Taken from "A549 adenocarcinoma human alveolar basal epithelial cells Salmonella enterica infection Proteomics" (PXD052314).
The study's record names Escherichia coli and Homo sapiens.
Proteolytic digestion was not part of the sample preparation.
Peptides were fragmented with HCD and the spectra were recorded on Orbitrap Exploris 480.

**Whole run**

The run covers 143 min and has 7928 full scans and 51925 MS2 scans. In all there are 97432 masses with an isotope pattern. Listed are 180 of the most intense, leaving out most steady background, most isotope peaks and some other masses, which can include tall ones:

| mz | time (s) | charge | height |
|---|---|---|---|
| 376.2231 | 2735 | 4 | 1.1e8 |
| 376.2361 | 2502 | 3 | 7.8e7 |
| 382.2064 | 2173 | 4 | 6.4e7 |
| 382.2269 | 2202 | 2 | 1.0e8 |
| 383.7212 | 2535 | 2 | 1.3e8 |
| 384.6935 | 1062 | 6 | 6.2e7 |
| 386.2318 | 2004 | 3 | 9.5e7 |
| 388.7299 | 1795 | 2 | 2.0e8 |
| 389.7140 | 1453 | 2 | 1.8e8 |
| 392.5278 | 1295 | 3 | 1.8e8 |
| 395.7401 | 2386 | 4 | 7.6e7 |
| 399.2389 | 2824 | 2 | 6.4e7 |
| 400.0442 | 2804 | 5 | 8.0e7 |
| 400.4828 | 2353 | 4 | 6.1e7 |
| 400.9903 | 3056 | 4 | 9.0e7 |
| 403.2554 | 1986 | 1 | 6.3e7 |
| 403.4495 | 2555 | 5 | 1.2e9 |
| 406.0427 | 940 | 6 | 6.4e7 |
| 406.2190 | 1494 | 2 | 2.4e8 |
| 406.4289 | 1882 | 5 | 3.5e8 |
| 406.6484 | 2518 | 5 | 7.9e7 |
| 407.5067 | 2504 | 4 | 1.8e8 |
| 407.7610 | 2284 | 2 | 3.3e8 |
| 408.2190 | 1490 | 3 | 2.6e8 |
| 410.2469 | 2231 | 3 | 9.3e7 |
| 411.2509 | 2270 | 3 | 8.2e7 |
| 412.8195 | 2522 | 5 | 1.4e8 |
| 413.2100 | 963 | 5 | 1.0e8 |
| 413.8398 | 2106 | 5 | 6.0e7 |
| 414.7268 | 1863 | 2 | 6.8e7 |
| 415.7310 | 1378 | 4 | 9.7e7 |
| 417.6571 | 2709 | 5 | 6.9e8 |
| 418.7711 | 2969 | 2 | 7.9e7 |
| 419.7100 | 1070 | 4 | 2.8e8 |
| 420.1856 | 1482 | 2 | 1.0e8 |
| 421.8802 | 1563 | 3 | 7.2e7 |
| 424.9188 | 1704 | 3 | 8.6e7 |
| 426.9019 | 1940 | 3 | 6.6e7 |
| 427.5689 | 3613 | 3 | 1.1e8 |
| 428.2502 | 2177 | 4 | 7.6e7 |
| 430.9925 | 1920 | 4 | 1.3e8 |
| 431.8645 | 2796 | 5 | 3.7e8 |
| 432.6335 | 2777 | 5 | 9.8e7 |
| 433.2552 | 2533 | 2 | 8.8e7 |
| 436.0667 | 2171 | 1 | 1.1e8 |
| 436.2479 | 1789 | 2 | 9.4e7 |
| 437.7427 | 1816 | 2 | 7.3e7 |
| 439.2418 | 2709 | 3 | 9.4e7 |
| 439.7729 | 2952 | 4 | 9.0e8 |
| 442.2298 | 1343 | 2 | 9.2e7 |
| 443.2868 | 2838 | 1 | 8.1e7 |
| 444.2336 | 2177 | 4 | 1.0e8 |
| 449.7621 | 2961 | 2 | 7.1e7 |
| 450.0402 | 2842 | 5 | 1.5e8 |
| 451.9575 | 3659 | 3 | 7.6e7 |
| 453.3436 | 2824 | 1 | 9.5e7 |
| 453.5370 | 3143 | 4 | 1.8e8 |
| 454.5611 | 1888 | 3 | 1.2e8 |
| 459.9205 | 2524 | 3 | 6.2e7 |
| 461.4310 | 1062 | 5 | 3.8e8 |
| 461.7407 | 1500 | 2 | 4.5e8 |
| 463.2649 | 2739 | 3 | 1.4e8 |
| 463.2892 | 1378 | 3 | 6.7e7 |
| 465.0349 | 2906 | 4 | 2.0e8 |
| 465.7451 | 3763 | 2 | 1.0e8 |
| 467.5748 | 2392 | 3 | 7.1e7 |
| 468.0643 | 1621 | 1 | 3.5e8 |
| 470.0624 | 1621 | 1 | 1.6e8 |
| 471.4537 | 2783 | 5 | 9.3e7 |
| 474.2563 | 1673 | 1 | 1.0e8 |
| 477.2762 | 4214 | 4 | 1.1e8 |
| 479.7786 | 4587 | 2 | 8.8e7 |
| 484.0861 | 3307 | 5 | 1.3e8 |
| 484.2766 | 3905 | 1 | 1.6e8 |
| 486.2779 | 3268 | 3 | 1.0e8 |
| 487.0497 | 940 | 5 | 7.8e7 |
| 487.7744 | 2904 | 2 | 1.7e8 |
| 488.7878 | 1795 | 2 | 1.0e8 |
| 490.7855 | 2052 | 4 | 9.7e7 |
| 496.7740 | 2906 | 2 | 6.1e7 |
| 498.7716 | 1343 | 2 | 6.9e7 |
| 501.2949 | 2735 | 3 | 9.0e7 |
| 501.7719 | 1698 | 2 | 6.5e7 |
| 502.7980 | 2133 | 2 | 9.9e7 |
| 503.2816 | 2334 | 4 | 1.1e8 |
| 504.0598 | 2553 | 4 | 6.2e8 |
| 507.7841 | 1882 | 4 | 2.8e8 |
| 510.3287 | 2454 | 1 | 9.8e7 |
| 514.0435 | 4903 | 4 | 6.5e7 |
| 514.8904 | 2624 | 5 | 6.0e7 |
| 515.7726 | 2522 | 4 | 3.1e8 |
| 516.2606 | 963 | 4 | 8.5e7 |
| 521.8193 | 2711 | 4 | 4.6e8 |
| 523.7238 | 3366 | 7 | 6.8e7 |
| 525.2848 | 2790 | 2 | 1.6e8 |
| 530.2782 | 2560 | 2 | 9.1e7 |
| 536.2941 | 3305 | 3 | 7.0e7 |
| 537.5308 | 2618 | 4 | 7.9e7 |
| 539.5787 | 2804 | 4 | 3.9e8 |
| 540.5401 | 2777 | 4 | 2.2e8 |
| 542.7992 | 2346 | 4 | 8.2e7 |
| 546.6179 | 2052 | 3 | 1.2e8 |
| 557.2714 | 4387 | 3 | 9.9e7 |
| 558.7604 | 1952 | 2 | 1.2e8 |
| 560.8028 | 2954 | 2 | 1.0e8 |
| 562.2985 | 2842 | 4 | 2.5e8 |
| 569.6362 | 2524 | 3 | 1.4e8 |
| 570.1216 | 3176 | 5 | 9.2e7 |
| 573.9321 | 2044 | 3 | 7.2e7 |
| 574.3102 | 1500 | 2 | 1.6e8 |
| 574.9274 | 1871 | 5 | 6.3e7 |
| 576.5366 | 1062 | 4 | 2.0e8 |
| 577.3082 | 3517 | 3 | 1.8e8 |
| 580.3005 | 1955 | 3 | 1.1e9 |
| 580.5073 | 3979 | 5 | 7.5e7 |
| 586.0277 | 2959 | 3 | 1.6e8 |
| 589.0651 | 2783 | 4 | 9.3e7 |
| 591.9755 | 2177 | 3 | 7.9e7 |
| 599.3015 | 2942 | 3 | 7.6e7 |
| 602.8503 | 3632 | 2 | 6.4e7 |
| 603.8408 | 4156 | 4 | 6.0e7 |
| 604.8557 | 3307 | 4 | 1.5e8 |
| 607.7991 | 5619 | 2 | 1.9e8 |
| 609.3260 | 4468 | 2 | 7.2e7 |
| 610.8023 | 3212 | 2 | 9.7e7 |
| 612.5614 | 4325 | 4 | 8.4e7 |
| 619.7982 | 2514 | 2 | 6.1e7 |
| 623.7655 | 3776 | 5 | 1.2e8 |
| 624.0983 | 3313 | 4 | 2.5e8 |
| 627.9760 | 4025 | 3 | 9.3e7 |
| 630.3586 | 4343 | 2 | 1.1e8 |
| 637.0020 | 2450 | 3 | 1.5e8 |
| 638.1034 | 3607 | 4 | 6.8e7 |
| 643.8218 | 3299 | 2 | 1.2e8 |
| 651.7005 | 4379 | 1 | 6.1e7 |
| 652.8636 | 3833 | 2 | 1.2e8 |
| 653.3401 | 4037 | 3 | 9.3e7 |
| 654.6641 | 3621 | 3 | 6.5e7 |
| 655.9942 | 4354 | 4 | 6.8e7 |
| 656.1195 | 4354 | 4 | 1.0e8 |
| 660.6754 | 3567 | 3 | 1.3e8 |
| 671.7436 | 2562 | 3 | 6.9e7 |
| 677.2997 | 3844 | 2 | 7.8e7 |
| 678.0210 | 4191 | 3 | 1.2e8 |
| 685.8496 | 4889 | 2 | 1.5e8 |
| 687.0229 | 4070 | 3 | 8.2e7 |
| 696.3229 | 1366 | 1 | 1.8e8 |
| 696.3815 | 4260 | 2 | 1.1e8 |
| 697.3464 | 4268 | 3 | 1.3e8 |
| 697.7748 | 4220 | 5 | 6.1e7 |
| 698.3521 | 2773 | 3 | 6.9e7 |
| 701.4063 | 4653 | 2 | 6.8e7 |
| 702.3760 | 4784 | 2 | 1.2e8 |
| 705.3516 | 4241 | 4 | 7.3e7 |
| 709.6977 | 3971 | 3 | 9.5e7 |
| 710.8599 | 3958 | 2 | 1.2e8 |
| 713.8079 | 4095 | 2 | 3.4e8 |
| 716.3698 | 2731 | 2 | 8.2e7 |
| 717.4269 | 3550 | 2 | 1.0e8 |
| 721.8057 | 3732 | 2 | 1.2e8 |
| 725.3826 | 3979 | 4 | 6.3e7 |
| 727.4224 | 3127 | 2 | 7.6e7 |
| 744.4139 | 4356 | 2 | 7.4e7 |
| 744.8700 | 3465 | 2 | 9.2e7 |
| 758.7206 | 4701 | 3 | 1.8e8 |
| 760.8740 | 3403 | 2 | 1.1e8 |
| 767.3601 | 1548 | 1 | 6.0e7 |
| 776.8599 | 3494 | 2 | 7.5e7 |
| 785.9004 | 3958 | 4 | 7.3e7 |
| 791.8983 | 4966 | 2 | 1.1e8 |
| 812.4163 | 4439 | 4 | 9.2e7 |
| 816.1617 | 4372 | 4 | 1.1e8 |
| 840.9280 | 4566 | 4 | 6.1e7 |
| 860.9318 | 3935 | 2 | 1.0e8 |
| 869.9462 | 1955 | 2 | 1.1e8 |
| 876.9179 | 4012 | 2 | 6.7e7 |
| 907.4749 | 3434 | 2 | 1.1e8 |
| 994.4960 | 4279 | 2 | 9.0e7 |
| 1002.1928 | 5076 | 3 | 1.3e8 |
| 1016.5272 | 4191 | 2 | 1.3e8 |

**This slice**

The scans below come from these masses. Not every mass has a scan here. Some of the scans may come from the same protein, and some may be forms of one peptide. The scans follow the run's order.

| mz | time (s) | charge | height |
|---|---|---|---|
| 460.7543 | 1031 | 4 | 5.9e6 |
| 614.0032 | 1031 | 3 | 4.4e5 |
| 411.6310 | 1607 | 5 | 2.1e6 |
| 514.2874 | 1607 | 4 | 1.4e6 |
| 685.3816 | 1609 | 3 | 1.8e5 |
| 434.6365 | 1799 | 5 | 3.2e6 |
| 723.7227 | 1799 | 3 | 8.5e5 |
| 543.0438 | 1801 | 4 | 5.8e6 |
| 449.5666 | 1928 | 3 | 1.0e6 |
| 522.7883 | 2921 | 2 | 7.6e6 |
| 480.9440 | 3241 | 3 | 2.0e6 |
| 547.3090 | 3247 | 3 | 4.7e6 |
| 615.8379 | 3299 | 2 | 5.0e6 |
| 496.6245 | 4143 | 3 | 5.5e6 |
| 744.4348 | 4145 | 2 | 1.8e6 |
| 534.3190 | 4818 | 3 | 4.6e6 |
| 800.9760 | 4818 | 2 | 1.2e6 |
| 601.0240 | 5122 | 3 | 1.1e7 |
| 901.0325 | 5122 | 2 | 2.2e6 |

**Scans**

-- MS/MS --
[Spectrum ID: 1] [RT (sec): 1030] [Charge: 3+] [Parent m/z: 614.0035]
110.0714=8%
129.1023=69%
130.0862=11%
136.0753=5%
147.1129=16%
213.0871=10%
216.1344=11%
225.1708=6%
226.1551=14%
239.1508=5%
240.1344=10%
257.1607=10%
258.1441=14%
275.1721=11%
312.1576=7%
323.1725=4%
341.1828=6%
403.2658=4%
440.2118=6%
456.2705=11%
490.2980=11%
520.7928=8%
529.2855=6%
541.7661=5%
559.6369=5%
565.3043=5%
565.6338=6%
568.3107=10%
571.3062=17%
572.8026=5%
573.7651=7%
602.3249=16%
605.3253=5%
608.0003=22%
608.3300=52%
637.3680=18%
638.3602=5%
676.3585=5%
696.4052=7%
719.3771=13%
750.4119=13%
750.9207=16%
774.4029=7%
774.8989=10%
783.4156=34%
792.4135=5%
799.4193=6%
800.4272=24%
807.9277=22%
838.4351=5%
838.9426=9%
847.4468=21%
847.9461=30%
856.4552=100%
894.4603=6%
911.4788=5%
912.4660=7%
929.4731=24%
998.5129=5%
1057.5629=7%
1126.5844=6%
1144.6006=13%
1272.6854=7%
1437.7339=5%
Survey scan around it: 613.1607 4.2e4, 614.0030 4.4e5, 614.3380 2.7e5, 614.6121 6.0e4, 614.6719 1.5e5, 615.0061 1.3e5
Identified fragments: 147.1129 y1 | 275.1721 y2 | 403.2658 y3 | 490.2980 y4 | 637.3680 y5 | 800.4272 y6 | 929.4731 y7 | 1057.5629 y8 | 529.2855 y8++ | 1144.6006 y9 | 572.8026 y9++ | 1272.6854 y10 | 750.4119 y12++ | 807.9277 y13++ | 856.4552 y14++ | 571.3062 y14+++ | 226.1551 b2 | 341.1828 b3 | 568.3107 b5 | 696.4052 b6 | 456.2705 b8++ | 520.7928 b9++ | 602.3249 b10++ | 1437.7339 b12 | 719.3771 b12++ | 783.4156 b13++ | 847.4468 b14++ | 129.1023 y1-H2O | 130.0862 y1-NH3 | 257.1607 y2-H2O | 258.1441 y2-NH3 | 1126.5844 y9-H2O | 799.4193 y13-NH3++ | 847.9461 y14-NH3++ | 323.1725 b3-H2O | 774.4029 b13-H2O++ | 774.8989 b13-NH3++ | 838.4351 b14-H2O++ | 838.9426 b14-NH3++ | 608.0003 p-H2O+++ | 608.3300 p-NH3+++ | 213.0871 internal PD | 216.1344 internal KS | 312.1576 internal PDV | 440.2118 internal PDVQ | 136.0753 Imm-Y
Peptide call: KPDVQKSKEYFSKQK
ID confidence: very strong, 99%
Next best: none
Source protein: Peroxiredoxin-1 (PRDX1, Q06830)

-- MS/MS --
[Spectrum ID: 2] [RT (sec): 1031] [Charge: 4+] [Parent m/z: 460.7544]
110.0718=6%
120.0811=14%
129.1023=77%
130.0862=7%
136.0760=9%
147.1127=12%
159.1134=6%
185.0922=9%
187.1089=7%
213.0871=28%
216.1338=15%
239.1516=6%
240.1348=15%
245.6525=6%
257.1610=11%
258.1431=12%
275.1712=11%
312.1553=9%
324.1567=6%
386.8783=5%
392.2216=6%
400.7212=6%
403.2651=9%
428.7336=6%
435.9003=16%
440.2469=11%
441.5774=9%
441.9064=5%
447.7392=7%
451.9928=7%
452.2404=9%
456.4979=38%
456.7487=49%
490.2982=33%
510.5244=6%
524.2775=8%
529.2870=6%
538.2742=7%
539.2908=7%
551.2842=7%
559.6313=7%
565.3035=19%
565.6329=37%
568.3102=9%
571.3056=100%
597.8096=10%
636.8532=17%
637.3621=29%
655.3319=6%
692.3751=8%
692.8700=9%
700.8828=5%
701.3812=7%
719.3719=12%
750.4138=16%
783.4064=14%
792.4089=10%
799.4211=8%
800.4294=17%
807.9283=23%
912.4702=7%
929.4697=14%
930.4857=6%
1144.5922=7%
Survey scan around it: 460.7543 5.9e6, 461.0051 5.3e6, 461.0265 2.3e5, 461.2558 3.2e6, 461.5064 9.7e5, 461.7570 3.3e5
The same neutral mass as scan 1, in a different charge state and at about the same time. Shared peaks include that scan's y5, y6, y7, y8++, y9, y12++, y13++ and y14+++.
Identified fragments: 147.1127 y1 | 275.1712 y2 | 403.2651 y3 | 490.2982 y4 | 245.6525 y4++ | 637.3621 y5 | 800.4294 y6 | 400.7212 y6++ | 929.4697 y7 | 529.2870 y8++ | 1144.5922 y9 | 636.8532 y10++ | 700.8828 y11++ | 750.4138 y12++ | 807.9283 y13++ | 571.3056 y14+++ | 428.7336 y14++++ | 440.2469 b4 | 568.3102 b5 | 392.2216 b7++ | 719.3719 b12++ | 565.3035 b14+++ | 129.1023 y1-H2O | 130.0862 y1-NH3 | 257.1610 y2-H2O | 258.1431 y2-NH3 | 692.3751 y11-NH3++ | 799.4211 y13-NH3++ | 324.1567 b3-NH3 | 551.2842 b5-NH3 | 456.4979 p-NH3++++ | 185.0922 internal PD-CO | 213.0871 internal PD | 216.1338 internal KS | 312.1553 internal PDV | 120.0811 Imm-F | 136.0760 Imm-Y | 456.7487 p-NH3++++ M+1 | 565.6329 b14+++ M+1 | 701.3812 y11++ M+1
Peptide call: KPDVQKSKEYFSKQK
ID confidence: very strong, 99%
Next best: none
Source protein: Peroxiredoxin-1 (PRDX1, Q06830)

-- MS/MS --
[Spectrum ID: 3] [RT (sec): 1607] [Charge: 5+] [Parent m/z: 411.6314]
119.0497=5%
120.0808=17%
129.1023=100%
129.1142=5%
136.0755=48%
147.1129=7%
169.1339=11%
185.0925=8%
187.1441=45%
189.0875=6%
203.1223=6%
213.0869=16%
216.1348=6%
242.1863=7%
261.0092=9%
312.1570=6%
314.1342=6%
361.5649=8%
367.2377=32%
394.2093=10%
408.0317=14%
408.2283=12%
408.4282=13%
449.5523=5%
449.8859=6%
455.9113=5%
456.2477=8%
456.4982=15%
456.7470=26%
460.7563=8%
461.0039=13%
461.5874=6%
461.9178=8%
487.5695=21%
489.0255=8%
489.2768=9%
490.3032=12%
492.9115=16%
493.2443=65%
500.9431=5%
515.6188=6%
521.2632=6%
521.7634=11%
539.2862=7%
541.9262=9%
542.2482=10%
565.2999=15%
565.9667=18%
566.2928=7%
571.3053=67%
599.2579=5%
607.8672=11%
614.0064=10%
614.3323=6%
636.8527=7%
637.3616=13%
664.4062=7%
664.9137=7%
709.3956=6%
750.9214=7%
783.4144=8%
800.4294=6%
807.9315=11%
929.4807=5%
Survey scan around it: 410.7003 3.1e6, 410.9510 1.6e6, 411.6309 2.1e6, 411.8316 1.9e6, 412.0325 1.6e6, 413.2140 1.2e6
Against scan 1, this peptide measures about 214.13 Da heavier. The peaks in common include that scan's y1, y4, y5, y6, y7, y13++ and y14+++. Moved by the same mass, divided by the ion's charge: scan 1's b10++ to 709.3956 (b12++ here).
Identified fragments: 147.1129 y1 | 490.3032 y4 | 637.3616 y5 | 800.4294 y6 | 929.4807 y7 | 636.8527 y10++ | 807.9315 y13++ | 571.3053 y14+++ | 614.0064 y15+++ | 709.3956 b12++ | 129.1023 y1-H2O | 783.4144 y6-NH3 | 187.1441 a2 | 408.0317 p-H2O^5 | 408.2283 p-NH3^5 | 312.1570 internal PDV | 120.0808 Imm-F | 136.0755 Imm-Y | 408.4282 p-NH3^5 M+1
Peptide call: TIKPDVQKSKEYFSKQK
ID confidence: very strong, 99%
Next best: none
Source protein: Peroxiredoxin-1 (PRDX1, Q06830)

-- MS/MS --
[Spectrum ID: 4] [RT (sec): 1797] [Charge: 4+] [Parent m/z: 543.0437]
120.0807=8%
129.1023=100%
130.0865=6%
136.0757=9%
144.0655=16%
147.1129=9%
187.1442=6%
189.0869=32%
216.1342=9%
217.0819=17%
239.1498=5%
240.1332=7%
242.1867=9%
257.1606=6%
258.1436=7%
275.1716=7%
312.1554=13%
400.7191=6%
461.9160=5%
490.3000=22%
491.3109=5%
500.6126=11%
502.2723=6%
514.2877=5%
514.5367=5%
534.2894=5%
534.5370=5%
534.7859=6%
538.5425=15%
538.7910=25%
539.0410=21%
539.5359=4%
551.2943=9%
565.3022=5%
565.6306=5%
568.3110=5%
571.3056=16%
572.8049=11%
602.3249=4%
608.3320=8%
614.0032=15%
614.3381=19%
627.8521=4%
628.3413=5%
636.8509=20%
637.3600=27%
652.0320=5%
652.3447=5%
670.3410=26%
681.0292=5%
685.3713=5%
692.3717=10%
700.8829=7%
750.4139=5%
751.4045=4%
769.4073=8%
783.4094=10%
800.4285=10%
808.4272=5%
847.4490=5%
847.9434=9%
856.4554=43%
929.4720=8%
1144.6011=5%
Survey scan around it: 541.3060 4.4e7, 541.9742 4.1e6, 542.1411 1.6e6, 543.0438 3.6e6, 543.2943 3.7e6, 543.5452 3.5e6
Compared with scan 3, this peptide measures about 115.03 Da heavier. The peaks in common include scan 3's y1, y4, y6, y7, y10++, y14+++ and y15+++.
Identified fragments: 147.1129 y1 | 275.1716 y2 | 490.3000 y4 | 800.4285 y6 | 400.7191 y6++ | 929.4720 y7 | 1144.6011 y9 | 572.8049 y9++ | 636.8509 y10++ | 700.8829 y11++ | 750.4139 y12++ | 500.6126 y12+++ | 856.4554 y14++ | 571.3056 y14+++ | 614.0032 y15+++ | 514.2877 y17++++ | 217.0819 b2 | 670.3410 b6 | 769.4073 b7 | 685.3713 b12++ | 129.1023 y1-H2O | 130.0865 y1-NH3 | 257.1606 y2-H2O | 258.1436 y2-NH3 | 783.4094 y6-NH3 | 627.8521 y10-H2O++ | 628.3413 y10-NH3++ | 692.3717 y11-NH3++ | 847.4490 y14-H2O++ | 847.9434 y14-NH3++ | 312.1554 b3-H2O | 751.4045 b7-H2O | 189.0869 a2 | 538.5425 p-H2O++++ | 538.7910 p-NH3++++ | 216.1342 internal KS | 242.1867 internal IK | 568.3110 internal PDVQK | 120.0807 Imm-F | 136.0757 Imm-Y | 514.5367 y17++++ M+1 | 539.0410 p-NH3++++ M+1 | 614.3381 y15+++ M+1
Peptide call: DTIKPDVQKSKEYFSKQK
ID confidence: very strong, 99%
Next best: none
Source protein: Peroxiredoxin-1 (PRDX1, Q06830)

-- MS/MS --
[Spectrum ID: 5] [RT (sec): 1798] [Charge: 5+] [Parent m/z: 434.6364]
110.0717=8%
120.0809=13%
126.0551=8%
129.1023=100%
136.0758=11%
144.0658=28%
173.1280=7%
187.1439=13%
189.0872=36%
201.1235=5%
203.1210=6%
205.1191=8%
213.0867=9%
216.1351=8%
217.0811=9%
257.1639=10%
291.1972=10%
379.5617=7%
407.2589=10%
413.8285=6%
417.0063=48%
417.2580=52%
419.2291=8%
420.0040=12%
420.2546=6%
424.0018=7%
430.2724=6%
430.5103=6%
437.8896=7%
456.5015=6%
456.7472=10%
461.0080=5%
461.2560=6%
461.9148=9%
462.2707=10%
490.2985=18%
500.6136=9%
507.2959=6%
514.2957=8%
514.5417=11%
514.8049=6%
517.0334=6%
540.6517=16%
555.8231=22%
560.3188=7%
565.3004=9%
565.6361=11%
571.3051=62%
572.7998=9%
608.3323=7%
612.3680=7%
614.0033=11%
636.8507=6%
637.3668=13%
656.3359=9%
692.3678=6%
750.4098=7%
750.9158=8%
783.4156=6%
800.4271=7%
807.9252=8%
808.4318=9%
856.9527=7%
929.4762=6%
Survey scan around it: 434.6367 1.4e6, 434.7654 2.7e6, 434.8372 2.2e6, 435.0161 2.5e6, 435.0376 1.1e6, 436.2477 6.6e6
Same neutral mass as scan 4, in a different charge state and at about the same time. Recurring here: that scan's y6, y7, y9++, y10++, y12++, y12+++, y14+++ and y15+++.
Identified fragments: 490.2985 y4 | 637.3668 y5 | 800.4271 y6 | 929.4762 y7 | 572.7998 y9++ | 636.8507 y10++ | 750.4098 y12++ | 500.6136 y12+++ | 807.9252 y13++ | 571.3051 y14+++ | 614.0033 y15+++ | 217.0811 b2 | 129.1023 y1-H2O | 783.4156 y6-NH3 | 692.3678 y11-NH3++ | 189.0872 a2 | 120.0809 Imm-F | 136.0758 Imm-Y | 750.9158 y12++ M+1 | 808.4318 y13++ M+1
Peptide call: DTIKPDVQKSKEYFSKQK
ID confidence: very strong, 99%
Next best: none
Source protein: Peroxiredoxin-1 (PRDX1, Q06830)

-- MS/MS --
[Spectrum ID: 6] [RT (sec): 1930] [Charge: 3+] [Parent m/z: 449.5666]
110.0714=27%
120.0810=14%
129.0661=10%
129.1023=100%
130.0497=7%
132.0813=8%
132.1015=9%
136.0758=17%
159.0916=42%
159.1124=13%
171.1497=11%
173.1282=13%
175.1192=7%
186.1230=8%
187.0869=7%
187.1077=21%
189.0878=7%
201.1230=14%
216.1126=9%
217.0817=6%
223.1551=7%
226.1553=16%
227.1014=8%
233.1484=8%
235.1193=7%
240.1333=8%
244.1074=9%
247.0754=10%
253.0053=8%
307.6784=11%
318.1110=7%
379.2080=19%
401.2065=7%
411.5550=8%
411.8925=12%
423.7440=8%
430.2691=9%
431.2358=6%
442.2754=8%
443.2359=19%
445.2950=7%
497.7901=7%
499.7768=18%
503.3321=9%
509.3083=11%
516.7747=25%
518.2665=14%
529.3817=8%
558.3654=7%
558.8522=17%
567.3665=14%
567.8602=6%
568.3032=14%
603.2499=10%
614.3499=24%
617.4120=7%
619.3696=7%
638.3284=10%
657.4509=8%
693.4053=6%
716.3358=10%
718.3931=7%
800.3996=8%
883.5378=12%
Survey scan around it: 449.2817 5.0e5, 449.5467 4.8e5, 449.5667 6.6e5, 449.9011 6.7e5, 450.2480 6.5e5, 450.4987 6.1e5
Identified fragments: 132.1015 y1 | 233.1484 y2 | 718.3931 y6 | 423.7440 y7++ | 516.7747 y9++ | 638.3284 y11++ | 129.0661 b2 | 201.1230 y4-NH3++ | 110.0714 Imm-H | 136.0758 Imm-Y | 159.0916 Imm-W
Peptide call: AGWADKYHGKTI
ID confidence: very strong, 99%
Next best: none
Source protein: Aldehyde dehydrogenase, mitochondrial (ALDH2, P05091)

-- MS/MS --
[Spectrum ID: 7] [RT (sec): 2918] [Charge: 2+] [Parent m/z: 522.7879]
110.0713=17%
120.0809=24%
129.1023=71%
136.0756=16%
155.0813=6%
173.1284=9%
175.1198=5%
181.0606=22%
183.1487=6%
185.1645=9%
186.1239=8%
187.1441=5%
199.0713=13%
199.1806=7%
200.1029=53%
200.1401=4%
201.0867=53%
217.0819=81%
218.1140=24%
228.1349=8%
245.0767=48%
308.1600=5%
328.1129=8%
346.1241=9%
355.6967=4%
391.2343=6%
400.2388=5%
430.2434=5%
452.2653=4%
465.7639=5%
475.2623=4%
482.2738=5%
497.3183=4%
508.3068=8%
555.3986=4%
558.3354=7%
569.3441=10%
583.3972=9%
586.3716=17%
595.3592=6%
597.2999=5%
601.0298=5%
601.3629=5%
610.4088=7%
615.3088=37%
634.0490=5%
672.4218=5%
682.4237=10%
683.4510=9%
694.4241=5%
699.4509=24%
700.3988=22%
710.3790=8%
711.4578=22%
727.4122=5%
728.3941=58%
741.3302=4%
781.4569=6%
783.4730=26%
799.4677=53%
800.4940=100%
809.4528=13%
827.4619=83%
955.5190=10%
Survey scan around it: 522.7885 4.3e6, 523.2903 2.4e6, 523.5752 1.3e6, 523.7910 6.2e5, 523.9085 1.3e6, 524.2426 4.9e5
Identified fragments: 218.1140 y2 | 586.3716 y5 | 699.4509 y6 | 800.4940 y7 | 245.0767 b2 | 346.1241 b3 | 615.3088 b5 | 308.1600 b5++ | 728.3941 b6 | 827.4619 b7 | 955.5190 b8 | 200.1029 y2-H2O | 201.0867 y2-NH3 | 569.3441 y5-NH3 | 682.4237 y6-NH3 | 783.4730 y7-NH3 | 328.1129 b3-H2O | 597.2999 b5-H2O | 710.3790 b6-H2O | 355.6967 b6-H2O++ | 809.4528 b7-H2O | 217.0819 a2 | 700.3988 a6 | 799.4677 a7 | 200.1401 internal VQ-CO | 228.1349 internal VQ | 497.3183 internal RLVQ
Peptide call: DETLRLVQA
ID confidence: very strong, 99%
Next best: none
Source protein: Peroxiredoxin-1 (PRDX1, Q06830) (or a close relative)

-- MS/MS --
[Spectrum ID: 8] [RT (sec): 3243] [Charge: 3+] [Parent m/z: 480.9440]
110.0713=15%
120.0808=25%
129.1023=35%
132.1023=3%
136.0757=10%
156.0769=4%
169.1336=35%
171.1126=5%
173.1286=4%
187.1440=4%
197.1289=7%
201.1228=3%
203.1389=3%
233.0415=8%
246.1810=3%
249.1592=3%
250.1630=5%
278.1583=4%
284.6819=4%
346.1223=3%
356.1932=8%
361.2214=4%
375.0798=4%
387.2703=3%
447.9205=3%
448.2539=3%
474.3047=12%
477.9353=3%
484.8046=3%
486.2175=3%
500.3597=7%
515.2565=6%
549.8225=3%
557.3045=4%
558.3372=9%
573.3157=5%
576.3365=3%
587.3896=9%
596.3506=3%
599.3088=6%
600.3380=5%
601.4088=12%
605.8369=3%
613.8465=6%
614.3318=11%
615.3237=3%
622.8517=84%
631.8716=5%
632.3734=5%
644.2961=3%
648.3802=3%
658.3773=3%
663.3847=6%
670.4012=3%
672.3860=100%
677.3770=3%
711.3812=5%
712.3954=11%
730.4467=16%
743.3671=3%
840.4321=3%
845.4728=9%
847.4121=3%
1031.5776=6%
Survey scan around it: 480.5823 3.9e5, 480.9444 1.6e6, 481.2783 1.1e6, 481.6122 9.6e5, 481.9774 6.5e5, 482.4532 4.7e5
Identified fragments: 387.2703 y3 | 500.3597 y4 | 601.4088 y5 | 730.4467 y6 | 845.4728 y7 | 1031.5776 y9 | 622.8517 y11++ | 672.3860 y12++ | 197.1289 b2 | 596.3506 b6 | 711.3812 b7 | 356.1932 b7++ | 840.4321 b8 | 605.8369 b11++ | 613.8465 y11-H2O++ | 614.3318 y11-NH3++ | 663.3847 y12-H2O++ | 169.1336 a2 | 346.1223 internal DET
Peptide call: PVGRSVDETLRLV
ID confidence: very strong, 99%
Next best: none
Source protein: Peroxiredoxin-1 (PRDX1, Q06830) (or a close relative)

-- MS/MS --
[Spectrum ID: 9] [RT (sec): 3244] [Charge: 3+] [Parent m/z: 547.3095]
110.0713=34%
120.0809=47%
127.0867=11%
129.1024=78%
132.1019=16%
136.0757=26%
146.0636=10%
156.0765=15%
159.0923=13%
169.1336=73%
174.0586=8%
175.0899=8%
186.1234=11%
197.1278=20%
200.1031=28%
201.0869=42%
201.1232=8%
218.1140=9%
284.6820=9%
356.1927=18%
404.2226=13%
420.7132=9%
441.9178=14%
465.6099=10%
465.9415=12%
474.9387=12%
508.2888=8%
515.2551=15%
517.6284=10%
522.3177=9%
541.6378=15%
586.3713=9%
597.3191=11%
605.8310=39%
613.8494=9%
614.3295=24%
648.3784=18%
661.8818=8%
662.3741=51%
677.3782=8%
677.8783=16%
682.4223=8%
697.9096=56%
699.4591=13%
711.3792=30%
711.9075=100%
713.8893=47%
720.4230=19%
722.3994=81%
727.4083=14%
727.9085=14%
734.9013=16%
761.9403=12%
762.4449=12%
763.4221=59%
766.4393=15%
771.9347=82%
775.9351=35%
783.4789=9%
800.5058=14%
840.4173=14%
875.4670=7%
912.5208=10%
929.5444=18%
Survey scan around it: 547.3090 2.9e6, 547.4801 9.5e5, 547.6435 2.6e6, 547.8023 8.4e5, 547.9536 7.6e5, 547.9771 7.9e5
Relative to scan 8, this peptide measures about 199.10 Da heavier. Shared peaks include that scan's b2, b7, b7++, b8 and b11++. Shifted by that mass, divided by the ion's charge: scan 8's y3 to 586.3713 (y5 here), y4 to 699.4591 (y6 here), y5 to 800.5058 (y7 here), y6 to 929.5444 (y8 here), y11++ to 722.3994 (y13++ here).
Identified fragments: 218.1140 y2 | 586.3713 y5 | 699.4591 y6 | 800.5058 y7 | 929.5444 y8 | 722.3994 y13++ | 771.9347 y14++ | 197.1278 b2 | 711.3792 b7 | 356.1927 b7++ | 840.4173 b8 | 420.7132 b8++ | 605.8310 b11++ | 662.3741 b12++ | 711.9075 b13++ | 775.9351 b14++ | 200.1031 y2-H2O | 201.0869 y2-NH3 | 682.4223 y6-NH3 | 783.4789 y7-NH3 | 912.5208 y8-NH3 | 713.8893 y13-NH3++ | 763.4221 y14-NH3++ | 597.3191 b11-NH3++ | 169.1336 a2 | 541.6378 p-NH3+++
Peptide call: PVGRSVDETLRLVQA
ID confidence: very strong, 99%
Next best: none
Source protein: Peroxiredoxin-1 (PRDX1, Q06830) (or a close relative)

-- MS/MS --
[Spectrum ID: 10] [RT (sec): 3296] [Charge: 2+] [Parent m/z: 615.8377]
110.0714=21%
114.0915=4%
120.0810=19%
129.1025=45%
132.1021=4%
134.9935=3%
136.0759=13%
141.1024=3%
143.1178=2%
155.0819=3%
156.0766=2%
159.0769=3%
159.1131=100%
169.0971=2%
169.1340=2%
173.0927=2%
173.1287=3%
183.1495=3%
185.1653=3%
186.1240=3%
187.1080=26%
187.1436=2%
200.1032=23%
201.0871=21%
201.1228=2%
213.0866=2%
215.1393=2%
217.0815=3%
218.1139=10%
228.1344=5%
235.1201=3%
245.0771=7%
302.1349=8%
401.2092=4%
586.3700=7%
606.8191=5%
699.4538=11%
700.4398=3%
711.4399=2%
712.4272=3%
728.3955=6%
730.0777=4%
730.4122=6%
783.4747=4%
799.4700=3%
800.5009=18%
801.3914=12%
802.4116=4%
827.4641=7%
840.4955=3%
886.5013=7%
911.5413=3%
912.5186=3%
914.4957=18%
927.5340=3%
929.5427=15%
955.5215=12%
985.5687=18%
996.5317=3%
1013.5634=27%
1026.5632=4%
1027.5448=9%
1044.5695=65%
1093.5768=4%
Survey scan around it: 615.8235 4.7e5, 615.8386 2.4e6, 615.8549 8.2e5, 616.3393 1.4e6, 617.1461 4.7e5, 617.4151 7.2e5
Compared with scan 7, this peptide measures about 186.10 Da heavier. Recurring here: that scan's y2, y5, y6 and y7. Shifted by that mass, divided by the ion's charge: scan 7's b5++ to 401.2092 (b7++ here), b6 to 914.4957 (b8 here), b7 to 1013.5634 (b9 here).
Identified fragments: 218.1139 y2 | 586.3700 y5 | 699.4538 y6 | 800.5009 y7 | 929.5427 y8 | 1044.5695 y9 | 187.1080 b2 | 302.1349 b3 | 401.2092 b7++ | 914.4957 b8 | 1013.5634 b9 | 200.1032 y2-H2O | 201.0871 y2-NH3 | 783.4747 y7-NH3 | 912.5186 y8-NH3 | 1026.5632 y9-H2O | 1027.5448 y9-NH3 | 169.0971 b2-H2O | 996.5317 b9-NH3 | 159.1131 a2 | 886.5013 a8 | 985.5687 a9 | 187.1436 internal TL-CO | 215.1393 internal TL | 217.0815 internal DE-CO | 228.1344 internal VQ | 245.0771 internal DE
Peptide call: SVDETLRLVQA
ID confidence: very strong, 99%
Next best: none
Source protein: Peroxiredoxin-1 (PRDX1, Q06830) (or a close relative)

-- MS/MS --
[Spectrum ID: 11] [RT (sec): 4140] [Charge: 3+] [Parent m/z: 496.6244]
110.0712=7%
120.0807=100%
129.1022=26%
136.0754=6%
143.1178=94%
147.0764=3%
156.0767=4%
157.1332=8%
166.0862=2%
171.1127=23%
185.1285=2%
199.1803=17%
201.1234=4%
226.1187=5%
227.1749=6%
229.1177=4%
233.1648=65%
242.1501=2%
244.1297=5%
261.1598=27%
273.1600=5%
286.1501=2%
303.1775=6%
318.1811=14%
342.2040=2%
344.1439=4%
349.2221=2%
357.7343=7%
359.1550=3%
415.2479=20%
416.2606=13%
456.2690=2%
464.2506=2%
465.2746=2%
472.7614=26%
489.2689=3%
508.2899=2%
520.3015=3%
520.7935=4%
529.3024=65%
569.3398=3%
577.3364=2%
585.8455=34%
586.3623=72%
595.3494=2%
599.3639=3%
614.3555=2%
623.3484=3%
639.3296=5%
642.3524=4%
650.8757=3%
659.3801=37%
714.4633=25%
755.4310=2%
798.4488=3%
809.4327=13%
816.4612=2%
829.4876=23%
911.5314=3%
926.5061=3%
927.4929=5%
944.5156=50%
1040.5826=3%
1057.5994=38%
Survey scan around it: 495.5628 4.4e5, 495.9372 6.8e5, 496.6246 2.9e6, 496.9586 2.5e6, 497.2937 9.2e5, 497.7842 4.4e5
Identified fragments: 147.0764 y1 | 303.1775 y2 | 416.2606 y3 | 586.3623 y5 | 714.4633 y6 | 357.7343 y6++ | 829.4876 y7 | 415.2479 y7++ | 944.5156 y8 | 472.7614 y8++ | 1057.5994 y9 | 529.3024 y9++ | 585.8455 y10++ | 171.1127 b2 | 318.1811 b3 | 659.3801 b6 | 286.1501 y2-NH3 | 569.3398 y5-NH3 | 349.2221 y6-NH3++ | 926.5061 y8-H2O | 927.4929 y8-NH3 | 464.2506 y8-NH3++ | 1040.5826 y9-NH3 | 520.3015 y9-H2O++ | 520.7935 y9-NH3++ | 577.3364 y10-NH3++ | 143.1178 a2 | 199.1803 internal II-CO | 201.1234 internal ID-CO | 227.1749 internal II | 229.1177 internal ID | 233.1648 internal LF-CO | 244.1297 internal DK | 261.1598 internal LF | 342.2040 internal IID | 344.1439 internal IDD | 359.1550 internal DDK | 489.2689 internal FIID | 120.0807 Imm-F
Peptide call: GLFIIDDKGILRQ
ID confidence: very strong, 99%
Next best: none
Source protein: Peroxiredoxin-1 (PRDX1, Q06830) (or a close relative)

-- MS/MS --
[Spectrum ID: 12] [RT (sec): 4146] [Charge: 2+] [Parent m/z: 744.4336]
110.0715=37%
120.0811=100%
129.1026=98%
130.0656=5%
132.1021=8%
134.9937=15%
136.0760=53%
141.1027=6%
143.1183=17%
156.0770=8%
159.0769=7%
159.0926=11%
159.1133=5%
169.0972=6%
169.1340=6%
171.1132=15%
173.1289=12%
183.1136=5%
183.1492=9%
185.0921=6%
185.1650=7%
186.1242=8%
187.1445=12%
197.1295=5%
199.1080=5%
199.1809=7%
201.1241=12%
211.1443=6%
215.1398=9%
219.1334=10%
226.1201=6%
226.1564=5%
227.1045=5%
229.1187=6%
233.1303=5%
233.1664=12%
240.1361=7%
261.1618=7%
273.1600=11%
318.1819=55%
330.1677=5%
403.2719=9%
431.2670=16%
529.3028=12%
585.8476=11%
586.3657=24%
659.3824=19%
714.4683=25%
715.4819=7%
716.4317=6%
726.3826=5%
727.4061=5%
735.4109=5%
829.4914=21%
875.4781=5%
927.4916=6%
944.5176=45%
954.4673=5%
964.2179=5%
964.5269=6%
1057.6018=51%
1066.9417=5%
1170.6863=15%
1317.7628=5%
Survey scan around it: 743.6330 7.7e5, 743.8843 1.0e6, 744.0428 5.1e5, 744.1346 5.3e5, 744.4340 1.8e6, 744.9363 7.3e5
Same neutral mass as scan 11, at another charge and at about the same time. The peaks in common include that scan's b6, y5, y6, y7, y8, y9, y9++ and y10++.
Identified fragments: 586.3657 y5 | 714.4683 y6 | 829.4914 y7 | 944.5176 y8 | 1057.6018 y9 | 529.3028 y9++ | 1170.6863 y10 | 585.8476 y10++ | 1317.7628 y11 | 171.1132 b2 | 318.1819 b3 | 431.2670 b4 | 659.3824 b6 | 927.4916 y8-NH3 | 143.1183 a2 | 403.2719 a4 | 186.1242 internal KG | 201.1241 internal ID-CO | 229.1187 internal ID | 233.1664 internal LF-CO | 261.1618 internal LF | 120.0811 Imm-F
Peptide call: GLFIIDDKGILRQ
ID confidence: very strong, 99%
Next best: none
Source protein: Peroxiredoxin-1 (PRDX1, Q06830) (or a close relative)

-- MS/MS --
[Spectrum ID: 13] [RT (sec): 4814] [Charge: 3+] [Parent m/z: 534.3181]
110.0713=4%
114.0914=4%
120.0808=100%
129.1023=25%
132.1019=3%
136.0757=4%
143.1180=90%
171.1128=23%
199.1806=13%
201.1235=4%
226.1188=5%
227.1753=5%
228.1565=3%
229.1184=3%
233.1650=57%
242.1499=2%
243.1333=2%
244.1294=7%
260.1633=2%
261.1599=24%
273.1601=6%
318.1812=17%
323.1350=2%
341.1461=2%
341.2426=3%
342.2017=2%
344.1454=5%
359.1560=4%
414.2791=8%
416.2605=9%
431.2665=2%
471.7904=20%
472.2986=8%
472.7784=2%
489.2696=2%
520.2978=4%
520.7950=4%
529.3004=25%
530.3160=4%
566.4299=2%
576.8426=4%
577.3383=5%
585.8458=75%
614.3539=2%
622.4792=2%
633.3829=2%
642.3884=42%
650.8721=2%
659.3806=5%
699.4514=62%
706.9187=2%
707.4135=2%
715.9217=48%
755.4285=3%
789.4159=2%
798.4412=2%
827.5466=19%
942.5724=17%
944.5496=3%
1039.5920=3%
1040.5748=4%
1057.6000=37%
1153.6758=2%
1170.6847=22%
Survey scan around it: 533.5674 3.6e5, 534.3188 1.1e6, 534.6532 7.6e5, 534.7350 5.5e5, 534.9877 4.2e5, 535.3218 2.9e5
Compared with scan 12, the neutral mass is about 113.08 Da heavier. Shared peaks include that scan's b2, b3, b4 and b6. Moved by the same mass: scan 12's y5 to 699.4514 (y6 here), y6 to 827.5466 (y7 here), y7 to 942.5724 (y8 here), y8 to 1057.6000 (y9 here), y9 to 1170.6847 (y10 here).
Identified fragments: 132.1019 y1 | 260.1633 y2 | 416.2605 y3 | 699.4514 y6 | 827.5466 y7 | 414.2791 y7++ | 942.5724 y8 | 471.7904 y8++ | 1057.6000 y9 | 529.3004 y9++ | 1170.6847 y10 | 585.8458 y10++ | 642.3884 y11++ | 715.9217 y12++ | 171.1128 b2 | 318.1812 b3 | 431.2665 b4 | 659.3806 b6 | 114.0914 y1-H2O | 242.1499 y2-H2O | 243.1333 y2-NH3 | 1039.5920 y9-H2O | 1040.5748 y9-NH3 | 520.2978 y9-H2O++ | 520.7950 y9-NH3++ | 576.8426 y10-H2O++ | 577.3383 y10-NH3++ | 633.3829 y11-H2O++ | 706.9187 y12-H2O++ | 707.4135 y12-NH3++ | 143.1180 a2 | 199.1806 internal II-CO | 201.1235 internal ID-CO | 227.1753 internal II | 229.1184 internal ID | 233.1650 internal LF-CO | 244.1294 internal DK | 261.1599 internal LF | 342.2017 internal IID | 344.1454 internal IDD | 359.1560 internal DDK | 489.2696 internal FIID | 120.0808 Imm-F
Peptide call: GLFIIDDKGILRQI
ID confidence: very strong, 99%
Next best: none
Source protein: Peroxiredoxin-1 (PRDX1, Q06830) (or a close relative)

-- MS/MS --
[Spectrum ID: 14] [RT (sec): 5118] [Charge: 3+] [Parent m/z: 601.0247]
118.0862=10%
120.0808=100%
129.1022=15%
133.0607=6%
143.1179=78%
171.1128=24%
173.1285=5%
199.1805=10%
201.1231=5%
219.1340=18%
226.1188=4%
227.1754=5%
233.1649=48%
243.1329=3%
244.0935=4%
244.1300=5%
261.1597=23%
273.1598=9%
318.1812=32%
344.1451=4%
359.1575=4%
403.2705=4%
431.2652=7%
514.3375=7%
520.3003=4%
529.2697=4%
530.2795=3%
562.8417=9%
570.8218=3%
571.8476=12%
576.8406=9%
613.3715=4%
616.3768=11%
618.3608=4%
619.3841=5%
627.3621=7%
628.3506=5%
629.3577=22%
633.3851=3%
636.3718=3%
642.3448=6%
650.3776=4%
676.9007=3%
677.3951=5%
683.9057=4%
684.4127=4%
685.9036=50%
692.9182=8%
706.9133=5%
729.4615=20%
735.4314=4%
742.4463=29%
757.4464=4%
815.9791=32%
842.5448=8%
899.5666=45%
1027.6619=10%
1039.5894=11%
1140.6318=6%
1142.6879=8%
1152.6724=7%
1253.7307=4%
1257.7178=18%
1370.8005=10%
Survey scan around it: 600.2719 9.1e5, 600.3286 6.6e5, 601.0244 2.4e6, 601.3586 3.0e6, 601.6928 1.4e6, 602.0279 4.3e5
Relative to scan 13, this peptide measures about 200.12 Da heavier. Recurring here: that scan's b2, b3 and b4. Moved by the same mass, divided by the ion's charge: scan 13's y3 to 616.3768 (y5 here), y6 to 899.5666 (y8 here), y7 to 1027.6619 (y9 here), y7++ to 514.3375 (y9++ here), y8 to 1142.6879 (y10 here).
Identified fragments: 118.0862 y1 | 219.1340 y2 | 616.3768 y5 | 729.4615 y6 | 842.5448 y7 | 899.5666 y8 | 1027.6619 y9 | 514.3375 y9++ | 1142.6879 y10 | 571.8476 y10++ | 1257.7178 y11 | 629.3577 y11++ | 1370.8005 y12 | 685.9036 y12++ | 742.4463 y13++ | 815.9791 y14++ | 171.1128 b2 | 318.1812 b3 | 431.2652 b4 | 735.4314 b13++ | 201.1231 y2-H2O | 562.8417 y10-H2O++ | 676.9007 y12-H2O++ | 677.3951 y12-NH3++ | 143.1179 a2 | 403.2705 a4 | 199.1805 internal II-CO | 227.1754 internal II | 233.1649 internal LF-CO | 244.1300 internal DK | 261.1597 internal LF | 344.1451 internal IDD | 359.1575 internal DDK | 120.0808 Imm-F
Peptide call: GLFIIDDKGILRQITV
ID confidence: very strong, 99%
Next best: none
Source protein: Peroxiredoxin-1 (PRDX1, Q06830)

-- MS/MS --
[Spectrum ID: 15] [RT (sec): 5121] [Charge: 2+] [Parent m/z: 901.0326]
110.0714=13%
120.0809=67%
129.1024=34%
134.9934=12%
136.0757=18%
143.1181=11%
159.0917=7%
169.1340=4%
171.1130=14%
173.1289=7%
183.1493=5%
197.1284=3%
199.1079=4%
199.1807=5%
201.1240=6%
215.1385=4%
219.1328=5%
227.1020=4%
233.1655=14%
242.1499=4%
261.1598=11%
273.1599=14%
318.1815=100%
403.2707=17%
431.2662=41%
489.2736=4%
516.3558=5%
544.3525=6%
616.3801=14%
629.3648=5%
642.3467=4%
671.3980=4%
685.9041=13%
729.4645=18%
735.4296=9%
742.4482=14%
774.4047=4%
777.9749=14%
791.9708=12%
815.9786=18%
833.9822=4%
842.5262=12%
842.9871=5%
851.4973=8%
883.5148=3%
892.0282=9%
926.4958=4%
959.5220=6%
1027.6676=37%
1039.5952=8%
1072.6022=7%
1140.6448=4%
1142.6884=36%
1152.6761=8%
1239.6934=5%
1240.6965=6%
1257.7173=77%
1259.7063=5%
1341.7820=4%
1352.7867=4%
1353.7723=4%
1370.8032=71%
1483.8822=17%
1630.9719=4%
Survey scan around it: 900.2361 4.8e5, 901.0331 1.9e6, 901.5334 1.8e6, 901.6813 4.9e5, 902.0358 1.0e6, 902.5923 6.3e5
The same neutral mass as scan 14, at another charge and at about the same time. The peaks in common include scan 14's y9, y10, y11, y11++, y12, y12++, y13++ and y14++.
Identified fragments: 219.1328 y2 | 616.3801 y5 | 729.4645 y6 | 1027.6676 y9 | 1142.6884 y10 | 1257.7173 y11 | 629.3648 y11++ | 1370.8032 y12 | 685.9041 y12++ | 1483.8822 y13 | 742.4482 y13++ | 1630.9719 y14 | 815.9786 y14++ | 171.1130 b2 | 318.1815 b3 | 431.2662 b4 | 544.3525 b5 | 774.4047 b7 | 959.5220 b9 | 1072.6022 b10 | 1341.7820 b12 | 671.3980 b12++ | 735.4296 b13++ | 791.9708 b14++ | 201.1240 y2-H2O | 1239.6934 y11-H2O | 1240.6965 y11-NH3 | 1352.7867 y12-H2O | 1353.7723 y12-NH3 | 833.9822 b15-NH3++ | 143.1181 a2 | 403.2707 a4 | 516.3558 a5 | 892.0282 p-H2O++ | 197.1284 internal IT-H2O | 215.1385 internal IT | 233.1655 internal LF-CO | 242.1499 internal QI | 261.1598 internal LF | 489.2736 internal FIID | 120.0809 Imm-F
Peptide call: GLFIIDDKGILRQITV
ID confidence: very strong, 99%
Next best: none
Source protein: Peroxiredoxin-1 (PRDX1, Q06830)

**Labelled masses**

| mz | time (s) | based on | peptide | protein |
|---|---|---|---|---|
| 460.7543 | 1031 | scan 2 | KPDVQKSKEYFSKQK | PRDX1 |
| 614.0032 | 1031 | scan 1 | KPDVQKSKEYFSKQK | PRDX1 |
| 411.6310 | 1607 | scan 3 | TIKPDVQKSKEYFSKQK | PRDX1 |
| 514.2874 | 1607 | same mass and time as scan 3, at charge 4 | TIKPDVQKSKEYFSKQK | PRDX1 |
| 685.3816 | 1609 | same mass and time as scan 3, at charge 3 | TIKPDVQKSKEYFSKQK | PRDX1 |
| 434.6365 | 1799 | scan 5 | DTIKPDVQKSKEYFSKQK | PRDX1 |
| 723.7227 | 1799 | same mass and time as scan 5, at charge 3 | DTIKPDVQKSKEYFSKQK | PRDX1 |
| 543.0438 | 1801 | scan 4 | DTIKPDVQKSKEYFSKQK | PRDX1 |
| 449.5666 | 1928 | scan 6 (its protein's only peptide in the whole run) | AGWADKYHGKTI | ALDH2 (rests on one peptide) |
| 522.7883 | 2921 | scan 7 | DETLRLVQA | PRDX1 (or a close relative) |
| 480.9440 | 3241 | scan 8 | PVGRSVDETLRLV | PRDX1 (or a close relative) |
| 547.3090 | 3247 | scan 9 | PVGRSVDETLRLVQA | PRDX1 (or a close relative) |
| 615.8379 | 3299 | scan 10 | SVDETLRLVQA | PRDX1 (or a close relative) |
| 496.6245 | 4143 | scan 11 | GLFIIDDKGILRQ | PRDX1 (or a close relative) |
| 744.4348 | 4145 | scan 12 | GLFIIDDKGILRQ | PRDX1 (or a close relative) |
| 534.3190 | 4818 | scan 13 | GLFIIDDKGILRQI | PRDX1 (or a close relative) |
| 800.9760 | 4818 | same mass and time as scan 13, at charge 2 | GLFIIDDKGILRQI | PRDX1 (or a close relative) |
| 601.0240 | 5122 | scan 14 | GLFIIDDKGILRQITV | PRDX1 |
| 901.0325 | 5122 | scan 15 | GLFIIDDKGILRQITV | PRDX1 |

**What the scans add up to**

- Scans 1, 2, 3, 4, 5, 7, 8, 9, 10, 11, 12, 13, 14 and 15: 10 peptides of Peroxiredoxin-1 (PRDX1, Q06830). These scans cover residues 129-144, 148-162 and 182-199 of its 199 residues. 6 of the peptides could also come from a close relative.